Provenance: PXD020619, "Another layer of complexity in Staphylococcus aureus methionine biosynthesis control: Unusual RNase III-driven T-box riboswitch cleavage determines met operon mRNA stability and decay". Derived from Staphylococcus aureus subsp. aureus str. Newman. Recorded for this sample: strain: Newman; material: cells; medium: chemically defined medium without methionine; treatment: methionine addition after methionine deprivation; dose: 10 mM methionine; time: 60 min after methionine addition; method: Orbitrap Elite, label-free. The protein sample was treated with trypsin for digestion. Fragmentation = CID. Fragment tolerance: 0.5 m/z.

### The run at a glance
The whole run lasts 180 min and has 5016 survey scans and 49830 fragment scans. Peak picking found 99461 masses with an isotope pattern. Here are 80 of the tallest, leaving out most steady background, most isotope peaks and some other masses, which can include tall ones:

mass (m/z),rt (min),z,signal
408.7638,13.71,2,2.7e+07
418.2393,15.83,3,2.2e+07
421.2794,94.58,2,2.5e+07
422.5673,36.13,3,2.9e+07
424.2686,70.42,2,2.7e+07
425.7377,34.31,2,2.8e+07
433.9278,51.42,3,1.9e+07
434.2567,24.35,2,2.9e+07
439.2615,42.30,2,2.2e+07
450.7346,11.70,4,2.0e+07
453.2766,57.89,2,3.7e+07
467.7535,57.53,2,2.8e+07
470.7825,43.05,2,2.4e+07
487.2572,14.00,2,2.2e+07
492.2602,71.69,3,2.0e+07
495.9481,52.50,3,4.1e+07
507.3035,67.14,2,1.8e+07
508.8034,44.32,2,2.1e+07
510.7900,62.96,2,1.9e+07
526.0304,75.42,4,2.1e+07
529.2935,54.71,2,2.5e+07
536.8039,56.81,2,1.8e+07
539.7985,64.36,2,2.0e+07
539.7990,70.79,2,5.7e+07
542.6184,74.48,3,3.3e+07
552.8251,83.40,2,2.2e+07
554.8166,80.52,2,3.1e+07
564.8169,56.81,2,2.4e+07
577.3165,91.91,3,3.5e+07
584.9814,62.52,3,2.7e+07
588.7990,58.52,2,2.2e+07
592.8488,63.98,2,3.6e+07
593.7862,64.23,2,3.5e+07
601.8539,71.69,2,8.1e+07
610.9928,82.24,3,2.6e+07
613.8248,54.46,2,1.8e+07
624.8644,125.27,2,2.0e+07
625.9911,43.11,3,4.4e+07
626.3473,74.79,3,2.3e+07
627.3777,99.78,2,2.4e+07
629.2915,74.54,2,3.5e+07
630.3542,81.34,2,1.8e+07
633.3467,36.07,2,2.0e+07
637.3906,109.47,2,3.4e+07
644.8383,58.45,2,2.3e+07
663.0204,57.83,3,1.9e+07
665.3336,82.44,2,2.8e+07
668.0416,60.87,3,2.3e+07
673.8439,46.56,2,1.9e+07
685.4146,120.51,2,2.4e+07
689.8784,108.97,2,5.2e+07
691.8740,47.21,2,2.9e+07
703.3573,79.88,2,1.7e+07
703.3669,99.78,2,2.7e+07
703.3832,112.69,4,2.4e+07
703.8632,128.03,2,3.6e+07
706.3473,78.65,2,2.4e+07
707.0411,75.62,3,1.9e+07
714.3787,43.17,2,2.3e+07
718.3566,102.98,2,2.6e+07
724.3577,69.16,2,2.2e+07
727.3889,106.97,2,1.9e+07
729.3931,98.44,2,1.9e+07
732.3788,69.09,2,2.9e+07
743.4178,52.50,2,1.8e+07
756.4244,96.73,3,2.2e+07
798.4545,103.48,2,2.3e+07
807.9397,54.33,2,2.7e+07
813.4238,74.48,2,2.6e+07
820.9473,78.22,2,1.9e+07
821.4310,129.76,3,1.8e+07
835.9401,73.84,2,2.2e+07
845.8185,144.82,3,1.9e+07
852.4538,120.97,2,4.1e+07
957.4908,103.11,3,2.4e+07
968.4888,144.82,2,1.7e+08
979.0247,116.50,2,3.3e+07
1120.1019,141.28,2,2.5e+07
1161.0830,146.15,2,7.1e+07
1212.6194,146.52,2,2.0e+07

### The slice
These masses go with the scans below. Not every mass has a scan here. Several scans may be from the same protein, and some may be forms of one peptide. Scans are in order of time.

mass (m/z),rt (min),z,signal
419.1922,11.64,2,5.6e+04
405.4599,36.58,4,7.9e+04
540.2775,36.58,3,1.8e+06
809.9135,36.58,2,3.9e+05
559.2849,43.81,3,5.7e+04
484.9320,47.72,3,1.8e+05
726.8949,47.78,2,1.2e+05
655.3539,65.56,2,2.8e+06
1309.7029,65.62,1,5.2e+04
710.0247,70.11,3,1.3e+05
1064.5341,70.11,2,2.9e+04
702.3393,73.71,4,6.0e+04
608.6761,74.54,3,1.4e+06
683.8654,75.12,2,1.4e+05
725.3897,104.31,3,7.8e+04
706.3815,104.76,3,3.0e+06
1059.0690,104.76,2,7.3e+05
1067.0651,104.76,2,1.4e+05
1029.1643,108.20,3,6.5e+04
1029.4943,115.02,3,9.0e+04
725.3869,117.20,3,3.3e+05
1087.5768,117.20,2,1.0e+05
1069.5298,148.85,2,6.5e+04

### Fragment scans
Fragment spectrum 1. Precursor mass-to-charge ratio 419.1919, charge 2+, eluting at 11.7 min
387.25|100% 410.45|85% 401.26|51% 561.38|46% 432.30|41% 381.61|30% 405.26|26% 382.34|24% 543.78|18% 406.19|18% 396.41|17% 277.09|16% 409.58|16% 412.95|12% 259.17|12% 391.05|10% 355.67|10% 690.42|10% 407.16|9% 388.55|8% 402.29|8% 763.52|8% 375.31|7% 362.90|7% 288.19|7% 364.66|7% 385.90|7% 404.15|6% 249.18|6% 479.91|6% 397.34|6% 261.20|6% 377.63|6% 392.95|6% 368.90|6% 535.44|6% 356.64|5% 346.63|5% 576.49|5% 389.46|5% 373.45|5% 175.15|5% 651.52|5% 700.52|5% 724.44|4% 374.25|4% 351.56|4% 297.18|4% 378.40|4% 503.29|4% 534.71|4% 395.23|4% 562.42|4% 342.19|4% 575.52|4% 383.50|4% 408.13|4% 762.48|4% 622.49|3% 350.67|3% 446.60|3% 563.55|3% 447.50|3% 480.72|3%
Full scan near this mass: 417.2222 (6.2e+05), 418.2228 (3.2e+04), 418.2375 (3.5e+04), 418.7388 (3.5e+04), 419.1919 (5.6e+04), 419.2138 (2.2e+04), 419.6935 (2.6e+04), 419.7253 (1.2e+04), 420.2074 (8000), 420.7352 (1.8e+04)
Peak annotations: y1 (175.15), y2 (288.19), y3 (375.31), y4 (432.30), y5 (561.38), y6 (690.42), b2 (277.09), b3 (406.19), b2-H2O (259.17), a2 (249.18), prec-H2O²⁺ (410.45), y5 isotope (562.42)
Best hit: M(+15.99)EEGSLR (95%)
Protein: Aspartyl/glutamyl-tRNA(Asn/Gln) amidotransferase subunit B (gatB, A6QIC7)

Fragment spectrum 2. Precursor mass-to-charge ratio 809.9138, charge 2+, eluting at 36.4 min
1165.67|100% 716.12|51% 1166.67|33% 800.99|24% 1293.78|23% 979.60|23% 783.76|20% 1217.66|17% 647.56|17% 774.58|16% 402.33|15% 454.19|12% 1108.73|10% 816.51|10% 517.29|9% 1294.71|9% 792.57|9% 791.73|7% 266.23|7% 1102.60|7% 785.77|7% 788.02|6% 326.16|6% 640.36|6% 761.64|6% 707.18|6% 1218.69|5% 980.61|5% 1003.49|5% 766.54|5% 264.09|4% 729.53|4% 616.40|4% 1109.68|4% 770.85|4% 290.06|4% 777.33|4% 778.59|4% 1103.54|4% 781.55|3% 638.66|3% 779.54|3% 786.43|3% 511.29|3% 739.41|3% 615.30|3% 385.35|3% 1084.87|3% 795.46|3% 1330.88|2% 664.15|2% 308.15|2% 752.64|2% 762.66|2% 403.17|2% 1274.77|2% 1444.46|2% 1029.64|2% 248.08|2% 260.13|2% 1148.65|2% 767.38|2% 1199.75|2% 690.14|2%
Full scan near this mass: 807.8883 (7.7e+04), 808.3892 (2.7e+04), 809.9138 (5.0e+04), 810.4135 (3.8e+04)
Peak annotations: y3 (402.33), y4 (517.29), y5 (616.40), y6 (729.53), y7 (816.51), y8 (979.60), y9 (1108.73), y10 (1165.67), y11 (1293.78), y11²⁺ (647.56), y12²⁺ (716.12), y13²⁺ (766.54), b3 (326.16), b4 (454.19), b5 (511.29), b6 (640.36), b9 (1003.49), b10 (1102.60), b11 (1217.66), y3-NH3 (385.35), y10-NH3 (1148.65), b3-H2O (308.15), b7-NH3 (786.43), prec-H2O²⁺ (800.99), y3 isotope (403.17), y8 isotope (980.61), b10 isotope (1103.54), y9 isotope (1109.68), y10 isotope (1166.67), b11 isotope (1218.69), y11 isotope (1294.71)
Best hit: STHKGEYSLVDLNR (99%)
Protein: Aspartyl/glutamyl-tRNA(Asn/Gln) amidotransferase subunit B (gatB, A6QIC7)

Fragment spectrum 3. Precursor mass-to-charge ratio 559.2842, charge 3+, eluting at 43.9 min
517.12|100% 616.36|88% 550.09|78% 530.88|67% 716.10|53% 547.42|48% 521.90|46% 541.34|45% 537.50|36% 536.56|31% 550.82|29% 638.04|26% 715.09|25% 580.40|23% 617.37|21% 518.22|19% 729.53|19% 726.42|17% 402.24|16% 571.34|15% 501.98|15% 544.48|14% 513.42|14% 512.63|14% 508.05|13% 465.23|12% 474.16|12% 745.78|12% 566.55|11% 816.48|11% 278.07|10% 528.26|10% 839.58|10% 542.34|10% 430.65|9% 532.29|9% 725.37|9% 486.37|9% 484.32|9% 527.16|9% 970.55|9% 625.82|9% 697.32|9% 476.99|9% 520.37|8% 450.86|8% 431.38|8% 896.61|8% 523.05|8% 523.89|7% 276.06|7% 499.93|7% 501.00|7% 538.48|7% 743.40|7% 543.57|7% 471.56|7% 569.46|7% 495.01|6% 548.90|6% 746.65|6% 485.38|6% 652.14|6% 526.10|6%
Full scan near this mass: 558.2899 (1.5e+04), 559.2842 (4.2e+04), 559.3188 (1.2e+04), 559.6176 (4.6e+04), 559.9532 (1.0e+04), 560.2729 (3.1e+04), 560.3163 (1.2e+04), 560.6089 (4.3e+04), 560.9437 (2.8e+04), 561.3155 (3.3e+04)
Peak annotations: y3 (402.24), y4 (517.12), y5 (616.36), y6 (729.53), y7 (816.48), y12²⁺ (716.10), b6 (697.32), b7²⁺ (430.65), b8²⁺ (474.16), b9²⁺ (530.88), b10²⁺ (580.40), b11²⁺ (638.04), b8-H2O²⁺ (465.23), b9-H2O²⁺ (521.90), b10-H2O²⁺ (571.34), y4 isotope (518.22), y5 isotope (617.37)
Best hit: (+57.02)-STHKGEYSLVDLNR (35%) or STH(+57.02)KGEYSLVDLNR (15%) or STHK(+57.02)GEYSLVDLNR (10%)
Protein: Aspartyl/glutamyl-tRNA(Asn/Gln) amidotransferase subunit B (gatB, A6QIC7), if the peptide is right

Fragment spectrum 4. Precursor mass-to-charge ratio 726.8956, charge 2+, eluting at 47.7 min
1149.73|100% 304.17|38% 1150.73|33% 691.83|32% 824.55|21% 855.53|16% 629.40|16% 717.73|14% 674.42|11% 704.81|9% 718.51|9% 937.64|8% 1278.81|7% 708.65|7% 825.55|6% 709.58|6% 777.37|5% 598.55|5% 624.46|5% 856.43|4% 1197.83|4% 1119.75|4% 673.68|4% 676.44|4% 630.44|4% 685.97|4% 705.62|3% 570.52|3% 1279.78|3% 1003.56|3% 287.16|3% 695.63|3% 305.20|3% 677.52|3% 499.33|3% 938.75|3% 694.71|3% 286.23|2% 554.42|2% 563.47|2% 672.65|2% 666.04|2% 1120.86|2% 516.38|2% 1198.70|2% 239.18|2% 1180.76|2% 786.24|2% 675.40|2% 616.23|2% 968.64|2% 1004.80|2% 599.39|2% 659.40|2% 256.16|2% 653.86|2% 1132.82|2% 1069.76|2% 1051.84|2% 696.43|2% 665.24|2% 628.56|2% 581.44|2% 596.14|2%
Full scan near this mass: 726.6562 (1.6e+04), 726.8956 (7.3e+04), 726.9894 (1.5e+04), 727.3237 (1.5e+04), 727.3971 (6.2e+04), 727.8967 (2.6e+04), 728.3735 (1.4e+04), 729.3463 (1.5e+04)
Peak annotations: y2 (304.17), y4 (516.38), y5 (629.40), y7 (855.53), y10 (1197.83), b5 (598.55), b6 (695.63), b7 (824.55), b8 (937.64), b10 (1149.73), b11 (1278.81), y2-H2O (286.23), y2-NH3 (287.16), y4-NH3 (499.33), y10-NH3 (1180.76), b2-NH3 (239.18), b5-NH3 (581.44), a5 (570.52), prec-H2O²⁺ (717.73), b5 isotope (599.39), y5 isotope (630.44), b6 isotope (696.43), b7 isotope (825.55), y7 isotope (856.43), b8 isotope (938.75), b10 isotope (1150.73), y10 isotope (1198.70), b11 isotope (1279.78)
Best hit: VRQTIPELPDER (99%)
Protein: Aspartyl/glutamyl-tRNA(Asn/Gln) amidotransferase subunit B (gatB, A6QIC7)

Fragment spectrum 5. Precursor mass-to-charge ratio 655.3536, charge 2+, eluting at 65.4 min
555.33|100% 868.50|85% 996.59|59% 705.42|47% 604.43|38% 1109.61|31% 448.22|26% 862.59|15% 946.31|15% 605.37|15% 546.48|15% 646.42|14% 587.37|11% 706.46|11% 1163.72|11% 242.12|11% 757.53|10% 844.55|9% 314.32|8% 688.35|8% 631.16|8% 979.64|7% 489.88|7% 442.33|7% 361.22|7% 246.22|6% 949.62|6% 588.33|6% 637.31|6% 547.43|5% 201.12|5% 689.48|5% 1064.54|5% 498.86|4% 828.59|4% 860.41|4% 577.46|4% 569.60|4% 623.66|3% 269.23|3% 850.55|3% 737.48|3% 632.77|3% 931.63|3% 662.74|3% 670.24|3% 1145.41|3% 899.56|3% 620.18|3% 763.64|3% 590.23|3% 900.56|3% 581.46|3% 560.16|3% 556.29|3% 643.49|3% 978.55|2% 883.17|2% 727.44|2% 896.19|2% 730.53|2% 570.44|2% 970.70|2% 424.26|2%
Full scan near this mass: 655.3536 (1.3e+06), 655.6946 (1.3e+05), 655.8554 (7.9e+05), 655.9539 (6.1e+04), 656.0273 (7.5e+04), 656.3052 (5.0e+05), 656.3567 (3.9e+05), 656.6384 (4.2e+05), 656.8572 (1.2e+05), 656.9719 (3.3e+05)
Peak annotations: y2 (246.22), y3 (361.22), y4 (448.22), y6 (604.43), y7 (705.42), y8 (868.50), y9 (996.59), y9²⁺ (498.86), y10 (1109.61), y10²⁺ (555.33), b2 (201.12), b3 (314.32), b4 (442.33), b5 (605.37), b6 (706.46), b8 (862.59), b9 (949.62), b10 (1064.54), b11 (1163.72), y8-H2O (850.55), y9-H2O (978.55), y10-H2O²⁺ (546.48), b4-H2O (424.26), b8-H2O (844.55), b9-H2O (931.63), a5 (577.46), b5-H2O or y6-NH3 (587.37), prec-H2O²⁺ (646.42)
Best hit: SIIQYTGVSDVK (99%)
Protein: Aspartyl/glutamyl-tRNA(Asn/Gln) amidotransferase subunit B (gatB, A6QIC7)

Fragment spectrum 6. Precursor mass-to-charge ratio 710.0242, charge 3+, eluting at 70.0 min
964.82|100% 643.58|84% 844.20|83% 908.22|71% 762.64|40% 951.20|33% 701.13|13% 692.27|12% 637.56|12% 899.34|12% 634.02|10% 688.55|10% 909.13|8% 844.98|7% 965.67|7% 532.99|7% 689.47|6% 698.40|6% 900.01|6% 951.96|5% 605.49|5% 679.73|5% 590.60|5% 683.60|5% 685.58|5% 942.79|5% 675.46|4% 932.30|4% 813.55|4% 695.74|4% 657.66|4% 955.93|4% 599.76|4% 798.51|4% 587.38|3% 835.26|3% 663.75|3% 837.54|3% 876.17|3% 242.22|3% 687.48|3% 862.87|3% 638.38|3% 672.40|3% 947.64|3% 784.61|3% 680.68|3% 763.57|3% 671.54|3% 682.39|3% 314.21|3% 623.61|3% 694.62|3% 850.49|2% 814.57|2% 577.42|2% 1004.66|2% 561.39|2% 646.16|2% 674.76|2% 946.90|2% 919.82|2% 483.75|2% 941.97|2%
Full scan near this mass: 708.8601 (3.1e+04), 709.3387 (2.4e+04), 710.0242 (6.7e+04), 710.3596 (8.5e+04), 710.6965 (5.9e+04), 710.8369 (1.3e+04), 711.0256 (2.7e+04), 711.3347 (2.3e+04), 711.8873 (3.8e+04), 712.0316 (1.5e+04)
Relative to scan 5, the neutral mass is about 818.36 Da heavier. Recurring here: that scan's b3. Moved by the same mass, divided by the ion's charge: scan 5's y9²⁺ to 908.22 (y16²⁺ here), y10²⁺ to 964.82 (y17²⁺ here).
Peak annotations: y5 (561.39), y11²⁺ (634.02), y14²⁺ (762.64), y15²⁺ (844.20), y16²⁺ (908.22), y17²⁺ (964.82), y17³⁺ (643.58), b3 (314.21), b6-H2O (688.55), b12-H2O²⁺ or y17-H2O³⁺ (637.56), y16-H2O²⁺ or y16-NH3²⁺ (899.34)
Best hit: SIIQYTGVSDVKM(+15.99)EEGSLR (99%)
Protein: Aspartyl/glutamyl-tRNA(Asn/Gln) amidotransferase subunit B (gatB, A6QIC7)

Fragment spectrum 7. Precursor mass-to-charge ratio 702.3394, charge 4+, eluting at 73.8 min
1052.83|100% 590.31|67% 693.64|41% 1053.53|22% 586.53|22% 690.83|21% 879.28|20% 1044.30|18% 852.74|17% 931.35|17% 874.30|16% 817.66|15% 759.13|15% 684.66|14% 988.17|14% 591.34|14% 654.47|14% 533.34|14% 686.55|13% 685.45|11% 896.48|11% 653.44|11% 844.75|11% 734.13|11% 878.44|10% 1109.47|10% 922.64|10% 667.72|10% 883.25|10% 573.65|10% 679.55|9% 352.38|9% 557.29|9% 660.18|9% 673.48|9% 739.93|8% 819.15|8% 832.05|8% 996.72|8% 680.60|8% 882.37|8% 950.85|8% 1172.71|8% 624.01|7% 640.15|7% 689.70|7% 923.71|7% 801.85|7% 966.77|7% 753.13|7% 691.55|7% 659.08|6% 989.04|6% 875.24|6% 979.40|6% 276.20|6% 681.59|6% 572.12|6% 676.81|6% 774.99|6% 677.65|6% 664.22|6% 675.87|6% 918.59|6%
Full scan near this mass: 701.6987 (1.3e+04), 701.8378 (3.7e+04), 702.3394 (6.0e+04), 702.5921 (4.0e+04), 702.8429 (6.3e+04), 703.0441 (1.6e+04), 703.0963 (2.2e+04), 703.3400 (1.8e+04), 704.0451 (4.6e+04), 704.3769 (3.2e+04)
Peak annotations: y2 (276.20), y4 (533.34), y5 (590.31), y6²⁺ (352.38), y20²⁺ (1172.71), b13²⁺ (817.66), b14²⁺ (874.30), b15²⁺ (931.35), b17²⁺ (988.17), b18²⁺ (1052.83), b19²⁺ (1109.47), b19³⁺ (739.93), b22³⁺ (844.75), y5 isotope (591.34)
Best hit: GLEYEEKRQEEELLNGGEIGQETR (90%)
Protein: Aspartyl/glutamyl-tRNA(Asn/Gln) amidotransferase subunit B (gatB, A6QIC7)

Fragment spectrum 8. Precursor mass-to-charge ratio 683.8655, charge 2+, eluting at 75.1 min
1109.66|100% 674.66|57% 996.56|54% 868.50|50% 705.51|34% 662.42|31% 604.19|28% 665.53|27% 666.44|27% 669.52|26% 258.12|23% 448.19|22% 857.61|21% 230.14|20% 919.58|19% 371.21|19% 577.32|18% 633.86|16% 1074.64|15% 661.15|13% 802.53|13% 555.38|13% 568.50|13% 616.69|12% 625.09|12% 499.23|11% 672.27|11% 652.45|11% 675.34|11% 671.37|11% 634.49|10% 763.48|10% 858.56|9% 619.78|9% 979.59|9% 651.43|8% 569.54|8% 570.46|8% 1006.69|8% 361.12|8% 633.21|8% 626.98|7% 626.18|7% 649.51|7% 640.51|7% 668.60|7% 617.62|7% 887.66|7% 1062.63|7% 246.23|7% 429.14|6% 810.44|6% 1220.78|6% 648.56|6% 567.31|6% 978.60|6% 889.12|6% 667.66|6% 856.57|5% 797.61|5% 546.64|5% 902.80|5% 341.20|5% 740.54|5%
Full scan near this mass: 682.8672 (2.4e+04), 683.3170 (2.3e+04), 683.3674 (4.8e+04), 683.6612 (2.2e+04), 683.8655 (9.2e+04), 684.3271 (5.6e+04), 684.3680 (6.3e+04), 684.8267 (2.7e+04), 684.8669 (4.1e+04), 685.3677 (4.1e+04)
Compared with scan 5, this peptide measures about 57.02 Da heavier. Recurring here: that scan's y3, y4, y6, y7, y8, y9, y10 and y10²⁺. Moved by the same mass: scan 5's b2 to 258.12, b3 to 371.21, b4 to 499.23, b5 to 662.42, b6 to 763.48.
Peak annotations: y2 (246.23), y3 (361.12), y4 (448.19), y6 (604.19), y7 (705.51), y8 (868.50), y9 (996.56), y10 (1109.66), y10²⁺ (555.38), b2 (258.12), b3 (371.21), b4 (499.23), b5 (662.42), b6 (763.48), b8 (919.58), b9 (1006.69), b11 (1220.78), y9-NH3 (979.59), b7-H2O (802.53), a2 (230.14), a5 (634.49), prec-H2O²⁺ (674.66)
Best hit: (+57.02)-SIIQYTGVSDVK (60%)
Protein: Aspartyl/glutamyl-tRNA(Asn/Gln) amidotransferase subunit B (gatB, A6QIC7), if the peptide is right

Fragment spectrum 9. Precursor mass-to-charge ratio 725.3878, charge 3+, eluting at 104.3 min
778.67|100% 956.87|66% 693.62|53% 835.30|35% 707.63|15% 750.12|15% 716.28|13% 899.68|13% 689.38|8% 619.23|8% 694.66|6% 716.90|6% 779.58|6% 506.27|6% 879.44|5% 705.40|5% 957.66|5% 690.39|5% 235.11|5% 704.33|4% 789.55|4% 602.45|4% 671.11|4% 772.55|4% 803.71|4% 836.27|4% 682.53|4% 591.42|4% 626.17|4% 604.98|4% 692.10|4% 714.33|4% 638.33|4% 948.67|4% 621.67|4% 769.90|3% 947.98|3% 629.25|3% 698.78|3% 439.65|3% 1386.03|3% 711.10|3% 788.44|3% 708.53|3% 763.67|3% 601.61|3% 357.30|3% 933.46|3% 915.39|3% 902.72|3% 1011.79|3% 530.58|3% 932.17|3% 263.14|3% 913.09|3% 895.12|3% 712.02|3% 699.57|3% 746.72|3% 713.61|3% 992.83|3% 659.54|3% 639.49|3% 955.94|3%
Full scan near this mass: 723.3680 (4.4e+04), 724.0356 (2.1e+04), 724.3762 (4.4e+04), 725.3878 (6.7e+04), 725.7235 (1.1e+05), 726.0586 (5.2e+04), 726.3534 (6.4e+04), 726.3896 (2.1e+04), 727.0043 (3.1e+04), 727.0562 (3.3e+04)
Peak annotations: y12²⁺ (693.62), y13²⁺ (750.12), y14²⁺ (778.67), y15²⁺ (835.30), y16²⁺ (899.68), y17²⁺ (956.87), b2 (263.14), b4 (506.27), b5 (619.23), b7 (789.55), b5-NH3 (602.45), b7-NH3 (772.55)
Best hit: YVNELGLPAYDAH(+57.02)VLTLTK (25%) or YVNELGLPAYD(+57.02)AHVLTLTK (10%) or YVNELGLPAYDAHVLTLTK(+57.02) (5%)
Protein: Aspartyl/glutamyl-tRNA(Asn/Gln) amidotransferase subunit B (gatB, A6QIC7), if the peptide is right

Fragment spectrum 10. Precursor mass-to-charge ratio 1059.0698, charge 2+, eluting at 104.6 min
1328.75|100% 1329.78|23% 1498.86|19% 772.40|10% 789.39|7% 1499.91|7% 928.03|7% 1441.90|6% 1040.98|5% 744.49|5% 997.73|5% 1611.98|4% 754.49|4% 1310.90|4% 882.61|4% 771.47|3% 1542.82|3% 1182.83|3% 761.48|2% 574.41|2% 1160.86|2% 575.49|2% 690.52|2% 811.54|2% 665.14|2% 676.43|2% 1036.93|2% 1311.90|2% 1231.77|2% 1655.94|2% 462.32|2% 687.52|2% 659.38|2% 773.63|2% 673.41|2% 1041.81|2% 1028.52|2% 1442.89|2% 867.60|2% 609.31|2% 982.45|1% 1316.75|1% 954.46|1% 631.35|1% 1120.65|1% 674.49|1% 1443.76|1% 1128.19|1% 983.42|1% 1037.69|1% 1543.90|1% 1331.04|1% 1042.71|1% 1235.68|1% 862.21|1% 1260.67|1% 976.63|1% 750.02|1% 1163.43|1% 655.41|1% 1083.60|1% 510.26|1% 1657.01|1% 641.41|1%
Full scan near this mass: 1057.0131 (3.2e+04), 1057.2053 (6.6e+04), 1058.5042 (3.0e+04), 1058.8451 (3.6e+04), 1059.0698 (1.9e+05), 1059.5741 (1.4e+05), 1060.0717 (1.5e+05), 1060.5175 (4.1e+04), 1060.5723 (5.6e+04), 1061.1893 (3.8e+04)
Peak annotations: y5 (575.49), y7 (811.54), y8 (882.61), y9 (997.73), y12 (1328.75), y12²⁺ (665.14), y13 (1441.90), y14 (1498.86), y15 (1611.98), y17²⁺ (928.03), b6 (676.43), b7 (789.39), b10 (1120.65), b11 (1235.68), b14 (1542.82), b15 (1655.94), y12-H2O (1310.90), b7-H2O (771.47), b7-NH3 (772.40), a7 (761.48), y12-H2O isotope (1311.90), y12 isotope (1329.78), y13 isotope (1442.89), y14 isotope (1499.91), b14 isotope (1543.90), b15 isotope (1657.01)
Best hit: YVNELGLPAYDAHVLTLTK (99%)
Protein: Aspartyl/glutamyl-tRNA(Asn/Gln) amidotransferase subunit B (gatB, A6QIC7)

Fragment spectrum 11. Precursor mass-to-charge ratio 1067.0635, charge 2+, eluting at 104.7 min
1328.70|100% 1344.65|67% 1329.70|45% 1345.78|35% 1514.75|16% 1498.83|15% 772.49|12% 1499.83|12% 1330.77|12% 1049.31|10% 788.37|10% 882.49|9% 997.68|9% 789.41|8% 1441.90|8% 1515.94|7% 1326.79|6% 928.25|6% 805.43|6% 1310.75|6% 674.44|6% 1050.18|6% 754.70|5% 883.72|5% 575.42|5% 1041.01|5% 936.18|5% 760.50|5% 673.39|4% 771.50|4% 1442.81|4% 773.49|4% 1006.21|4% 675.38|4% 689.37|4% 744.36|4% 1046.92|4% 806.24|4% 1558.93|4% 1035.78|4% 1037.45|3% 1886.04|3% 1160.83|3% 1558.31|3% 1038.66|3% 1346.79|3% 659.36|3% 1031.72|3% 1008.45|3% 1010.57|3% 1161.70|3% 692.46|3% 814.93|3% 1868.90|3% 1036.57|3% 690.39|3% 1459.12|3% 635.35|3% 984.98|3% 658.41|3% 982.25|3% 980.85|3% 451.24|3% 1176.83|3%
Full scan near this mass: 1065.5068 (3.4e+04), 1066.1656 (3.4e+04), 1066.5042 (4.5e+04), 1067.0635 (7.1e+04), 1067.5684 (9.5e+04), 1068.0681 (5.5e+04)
Peak annotations: y5 (575.42), y6 (674.44), y8 (882.49), y9 (997.68), y10 (1160.83), y12 (1344.65), y14 (1514.75), y17²⁺ (936.18), b14 (1558.93), b17 (1886.04), y12-H2O (1326.79), b6-H2O (658.41), b6-NH3 (659.36), b7-H2O (771.50), b7-NH3 (772.49), b17-NH3 (1868.90), b7-NH3 isotope (773.49), y10 isotope (1161.70), y12 isotope (1345.78), y14 isotope (1515.94)
Best hit: YVNELGLP(+15.99)AYDAHVLTLTK (30%)
Protein: Aspartyl/glutamyl-tRNA(Asn/Gln) amidotransferase subunit B (gatB, A6QIC7), if the peptide is right

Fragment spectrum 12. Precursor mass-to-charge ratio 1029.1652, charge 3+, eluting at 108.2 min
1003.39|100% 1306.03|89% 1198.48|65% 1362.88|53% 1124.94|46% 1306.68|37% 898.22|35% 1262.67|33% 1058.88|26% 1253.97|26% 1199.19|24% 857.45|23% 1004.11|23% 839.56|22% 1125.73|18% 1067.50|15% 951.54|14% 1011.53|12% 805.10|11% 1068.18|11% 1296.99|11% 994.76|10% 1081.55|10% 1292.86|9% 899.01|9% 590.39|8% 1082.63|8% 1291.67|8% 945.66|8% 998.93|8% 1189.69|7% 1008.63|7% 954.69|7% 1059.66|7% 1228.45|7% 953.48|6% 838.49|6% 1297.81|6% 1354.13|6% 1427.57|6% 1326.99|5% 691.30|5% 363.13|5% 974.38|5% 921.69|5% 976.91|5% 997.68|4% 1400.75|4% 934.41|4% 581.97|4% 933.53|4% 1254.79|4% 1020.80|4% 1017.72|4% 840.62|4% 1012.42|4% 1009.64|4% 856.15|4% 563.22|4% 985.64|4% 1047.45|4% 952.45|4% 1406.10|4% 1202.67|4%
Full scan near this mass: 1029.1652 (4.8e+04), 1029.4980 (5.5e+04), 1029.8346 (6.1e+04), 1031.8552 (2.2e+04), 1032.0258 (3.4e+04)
Peak annotations: y5 (590.39), y8 (933.53), y14²⁺ (805.10), y16²⁺ (898.22), y18²⁺ (1003.39), y19²⁺ (1067.50), y20²⁺ (1124.94), y21²⁺ (1198.48), y23²⁺ (1306.03), y25³⁺ (951.54), b3 (363.13), b5 (563.22), b6 (691.30), b7 (838.49), b8 (953.48), b9 (1081.55), b11 (1291.67), b18-H2O²⁺ (1011.53), b19-H2O²⁺ (1068.18), y23-H2O²⁺ or y23-NH3²⁺ (1296.99), b9 isotope (1082.63)
Best hit: AYQISQFDQPIGENGYIDIEVDGETKR (90%)
Protein: Aspartyl/glutamyl-tRNA(Asn/Gln) amidotransferase subunit B (gatB, A6QIC7)

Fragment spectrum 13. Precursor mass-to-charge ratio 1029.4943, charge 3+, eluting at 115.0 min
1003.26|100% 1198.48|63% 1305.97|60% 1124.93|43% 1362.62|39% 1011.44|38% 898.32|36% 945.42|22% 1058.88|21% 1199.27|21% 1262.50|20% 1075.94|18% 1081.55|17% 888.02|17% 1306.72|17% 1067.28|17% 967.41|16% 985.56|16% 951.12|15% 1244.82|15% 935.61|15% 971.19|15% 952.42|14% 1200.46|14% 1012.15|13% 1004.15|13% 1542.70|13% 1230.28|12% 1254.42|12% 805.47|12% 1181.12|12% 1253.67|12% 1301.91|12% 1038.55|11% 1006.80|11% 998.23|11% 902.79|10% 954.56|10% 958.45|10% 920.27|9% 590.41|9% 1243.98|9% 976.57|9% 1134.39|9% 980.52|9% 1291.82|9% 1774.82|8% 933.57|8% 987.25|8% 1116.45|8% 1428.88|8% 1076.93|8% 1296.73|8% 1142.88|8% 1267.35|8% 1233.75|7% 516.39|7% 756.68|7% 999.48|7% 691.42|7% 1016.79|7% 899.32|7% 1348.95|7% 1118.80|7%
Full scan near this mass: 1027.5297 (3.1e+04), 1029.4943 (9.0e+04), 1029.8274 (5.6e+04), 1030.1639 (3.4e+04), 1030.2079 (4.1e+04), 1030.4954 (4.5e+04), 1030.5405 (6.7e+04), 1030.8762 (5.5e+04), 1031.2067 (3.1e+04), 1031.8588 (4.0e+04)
Compared with scan 12, this peptide measures about 0.99 Da heavier. Recurring here: that scan's y5, y8, y14²⁺, y16²⁺, y18²⁺, y20²⁺, y21²⁺ and y23²⁺.
Peak annotations: y5 (590.41), y8 (933.57), y14²⁺ (805.47), y16²⁺ (898.32), y18²⁺ (1003.26), y20²⁺ (1124.93), y21²⁺ (1198.48), y22²⁺ (1262.50), y23²⁺ (1305.97), y24²⁺ (1362.62), b6 (691.42), b9 (1081.55), b11 (1291.82), y4-NH3 (516.39), y22-H2O²⁺ (1253.67), b18-H2O²⁺ (1012.15)
Best hit: AYQISQFDQPIGEN(+0.98)GYIDIEVDGETKR (95%)
Protein: Aspartyl/glutamyl-tRNA(Asn/Gln) amidotransferase subunit B (gatB, A6QIC7)

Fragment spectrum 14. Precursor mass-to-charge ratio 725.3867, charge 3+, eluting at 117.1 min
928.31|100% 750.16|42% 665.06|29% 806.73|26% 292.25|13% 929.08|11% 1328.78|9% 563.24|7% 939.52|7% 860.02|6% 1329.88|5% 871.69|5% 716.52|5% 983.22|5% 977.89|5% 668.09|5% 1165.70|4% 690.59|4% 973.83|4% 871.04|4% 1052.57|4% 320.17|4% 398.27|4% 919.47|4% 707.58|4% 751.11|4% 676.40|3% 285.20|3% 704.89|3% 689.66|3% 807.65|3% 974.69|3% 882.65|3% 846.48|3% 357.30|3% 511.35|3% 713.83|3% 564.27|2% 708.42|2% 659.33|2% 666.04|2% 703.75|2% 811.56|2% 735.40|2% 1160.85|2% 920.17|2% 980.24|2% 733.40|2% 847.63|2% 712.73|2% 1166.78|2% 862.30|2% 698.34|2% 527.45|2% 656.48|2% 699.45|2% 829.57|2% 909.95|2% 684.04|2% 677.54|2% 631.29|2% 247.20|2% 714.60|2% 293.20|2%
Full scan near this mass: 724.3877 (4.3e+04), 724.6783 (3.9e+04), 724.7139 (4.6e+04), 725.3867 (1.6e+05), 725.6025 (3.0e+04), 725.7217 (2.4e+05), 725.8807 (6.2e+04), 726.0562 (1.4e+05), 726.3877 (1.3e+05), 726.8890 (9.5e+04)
Against scan 10, the neutral mass is about 57.01 Da heavier. The peaks in common include scan 10's y7, y8, y12, y12²⁺ and y17²⁺. Moved by the same mass: scan 10's b7 to 846.48.
Peak annotations: y7 (811.56), y8 (882.65), y12 (1328.78), y12²⁺ (665.06), y14²⁺ (750.16), y15²⁺ (806.73), y16²⁺ (871.04), y17²⁺ (928.31), y18²⁺ (977.89), b2 (320.17), b4 (563.24), b5 (676.40), b7 (846.48), b5-NH3 (659.33), a2 (292.25), b4 isotope (564.27), b5 isotope (677.54), b7 isotope (847.63), y12 isotope (1329.88)
Best hit: (+57.02)-YVNELGLPAYDAHVLTLTK (80%)
Protein: Aspartyl/glutamyl-tRNA(Asn/Gln) amidotransferase subunit B (gatB, A6QIC7), if the peptide is right

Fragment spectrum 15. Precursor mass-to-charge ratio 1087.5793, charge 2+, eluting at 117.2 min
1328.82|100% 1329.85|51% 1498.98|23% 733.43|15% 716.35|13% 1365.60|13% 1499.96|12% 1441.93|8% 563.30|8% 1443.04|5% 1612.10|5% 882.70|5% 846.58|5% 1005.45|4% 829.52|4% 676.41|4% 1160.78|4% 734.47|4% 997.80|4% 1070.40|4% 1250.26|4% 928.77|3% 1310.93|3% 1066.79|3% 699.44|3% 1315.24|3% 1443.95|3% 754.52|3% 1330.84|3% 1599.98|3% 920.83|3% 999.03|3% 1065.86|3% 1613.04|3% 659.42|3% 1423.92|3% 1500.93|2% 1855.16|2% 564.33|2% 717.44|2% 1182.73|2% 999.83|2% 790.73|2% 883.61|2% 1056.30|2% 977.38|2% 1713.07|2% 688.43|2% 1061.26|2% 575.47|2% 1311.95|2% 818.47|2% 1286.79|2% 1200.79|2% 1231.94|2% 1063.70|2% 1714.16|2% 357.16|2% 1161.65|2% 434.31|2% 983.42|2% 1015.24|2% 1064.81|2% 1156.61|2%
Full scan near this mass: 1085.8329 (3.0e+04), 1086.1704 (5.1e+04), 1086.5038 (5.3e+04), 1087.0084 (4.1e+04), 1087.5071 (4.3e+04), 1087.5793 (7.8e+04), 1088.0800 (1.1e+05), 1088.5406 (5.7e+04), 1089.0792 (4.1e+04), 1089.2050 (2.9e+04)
Against scan 10, this peptide measures about 57.02 Da heavier. Shared peaks include that scan's y5, y8, y9, y12, y13, y14 and y15. Moved by the same mass: scan 10's b6 to 733.43, b7 to 846.58, b14 to 1599.98, b15 to 1713.07.
Peak annotations: y5 (575.47), y8 (882.70), y9 (997.80), y12 (1328.82), y13 (1441.93), y14 (1498.98), y15 (1612.10), y17 (1855.16), b3 (434.31), b4 (563.30), b5 (676.41), b6 (733.43), b7 (846.58), b14 (1599.98), b15 (1713.07), y12-H2O (1310.93), y13-H2O (1423.92), b5-NH3 (659.42), b6-NH3 (716.35), b7-NH3 (829.52), b4 isotope (564.33), b6-NH3 isotope (717.44), b6 isotope (734.47), y8 isotope (883.61), y12-H2O isotope (1311.95), y12 isotope (1329.85), y13 isotope (1443.04), y14 isotope (1499.96), y15 isotope (1613.04), b15 isotope (1714.16)
Best hit: (+57.02)-YVNELGLPAYDAHVLTLTK (85%)
Protein: Aspartyl/glutamyl-tRNA(Asn/Gln) amidotransferase subunit B (gatB, A6QIC7)

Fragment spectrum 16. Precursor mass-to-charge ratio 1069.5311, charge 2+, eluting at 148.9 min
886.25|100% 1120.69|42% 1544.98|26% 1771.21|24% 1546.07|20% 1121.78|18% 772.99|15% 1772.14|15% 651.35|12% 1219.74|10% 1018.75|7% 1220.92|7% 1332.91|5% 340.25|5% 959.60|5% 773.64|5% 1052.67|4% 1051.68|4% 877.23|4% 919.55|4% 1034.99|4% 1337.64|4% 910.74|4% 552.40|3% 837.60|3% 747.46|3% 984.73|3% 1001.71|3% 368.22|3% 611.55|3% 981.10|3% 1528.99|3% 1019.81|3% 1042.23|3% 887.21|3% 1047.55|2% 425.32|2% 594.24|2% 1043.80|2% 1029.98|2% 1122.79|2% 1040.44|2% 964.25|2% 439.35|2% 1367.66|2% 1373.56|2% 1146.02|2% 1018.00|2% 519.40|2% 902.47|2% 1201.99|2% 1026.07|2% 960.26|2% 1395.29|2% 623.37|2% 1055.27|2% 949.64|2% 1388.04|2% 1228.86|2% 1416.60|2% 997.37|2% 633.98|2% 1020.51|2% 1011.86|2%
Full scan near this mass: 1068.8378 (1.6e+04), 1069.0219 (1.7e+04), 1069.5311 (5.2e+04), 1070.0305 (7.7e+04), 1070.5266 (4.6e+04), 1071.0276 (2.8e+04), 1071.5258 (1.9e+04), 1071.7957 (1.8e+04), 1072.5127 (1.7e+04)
Peak annotations: y4 (519.40), y6 (747.46), y7 (910.74), y9 (1120.69), y10 (1219.74), y11 (1332.91), y13 (1544.98), y13²⁺ (772.99), y14²⁺ (837.60), y15 (1771.21), y15²⁺ (886.25), y16²⁺ (959.60), b2 (368.22), b7 (919.55), b8 (1018.75), b10 (1228.86), y15-H2O²⁺ (877.23), a2 (340.25), b8 isotope (1019.81), y9 isotope (1121.78), y10 isotope (1220.92), y13 isotope (1546.07), y15 isotope (1772.14)
Best hit: (+57.02)-YFPEPDIVPLYIDDAWK (85%)
Protein: Aspartyl/glutamyl-tRNA(Asn/Gln) amidotransferase subunit B (gatB, A6QIC7)

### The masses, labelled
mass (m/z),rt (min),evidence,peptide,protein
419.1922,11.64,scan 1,M(+15.99)EEGSLR,gatB
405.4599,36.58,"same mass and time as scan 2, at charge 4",STHKGEYSLVDLNR,gatB
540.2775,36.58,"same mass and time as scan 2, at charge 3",STHKGEYSLVDLNR,gatB
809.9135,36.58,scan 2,STHKGEYSLVDLNR,gatB
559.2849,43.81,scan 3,(+57.02)-STHKGEYSLVDLNR (only a guess),"gatB, if the peptide is right"
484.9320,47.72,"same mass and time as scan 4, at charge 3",VRQTIPELPDER,gatB
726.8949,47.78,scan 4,VRQTIPELPDER,gatB
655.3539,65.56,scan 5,SIIQYTGVSDVK,gatB
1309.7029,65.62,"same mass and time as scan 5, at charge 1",SIIQYTGVSDVK,gatB
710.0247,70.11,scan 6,SIIQYTGVSDVKM(+15.99)EEGSLR,gatB
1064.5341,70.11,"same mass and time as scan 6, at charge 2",SIIQYTGVSDVKM(+15.99)EEGSLR,gatB
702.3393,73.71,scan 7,GLEYEEKRQEEELLNGGEIGQETR,gatB
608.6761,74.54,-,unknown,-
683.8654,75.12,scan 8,(+57.02)-SIIQYTGVSDVK (uncertain),"gatB, if the peptide is right"
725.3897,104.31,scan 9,YVNELGLPAYDAH(+57.02)VLTLTK (only a guess),"gatB, if the peptide is right"
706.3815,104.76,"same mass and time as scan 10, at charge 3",YVNELGLPAYDAHVLTLTK,gatB
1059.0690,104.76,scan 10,YVNELGLPAYDAHVLTLTK,gatB
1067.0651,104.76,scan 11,YVNELGLP(+15.99)AYDAHVLTLTK (only a guess),"gatB, if the peptide is right"
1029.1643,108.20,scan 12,AYQISQFDQPIGENGYIDIEVDGETKR,gatB
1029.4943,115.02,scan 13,AYQISQFDQPIGEN(+0.98)GYIDIEVDGETKR,gatB
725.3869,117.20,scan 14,(+57.02)-YVNELGLPAYDAHVLTLTK (uncertain),"gatB, if the peptide is right"
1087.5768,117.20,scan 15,(+57.02)-YVNELGLPAYDAHVLTLTK,gatB
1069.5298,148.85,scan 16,(+57.02)-YFPEPDIVPLYIDDAWK,gatB

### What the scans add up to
- Scans 1, 2, 4, 5, 6, 7, 10, 12, 13, 15 and 16: 9 peptides of Aspartyl/glutamyl-tRNA(Asn/Gln) amidotransferase subunit B (gatB, A6QIC7). These scans cover residues 89-115, 130-143, 172-190, 223-246, 269-285, 288-299 and 303-321 of its 475 residues. Scans 3, 8, 9, 11 and 14 may belong here too.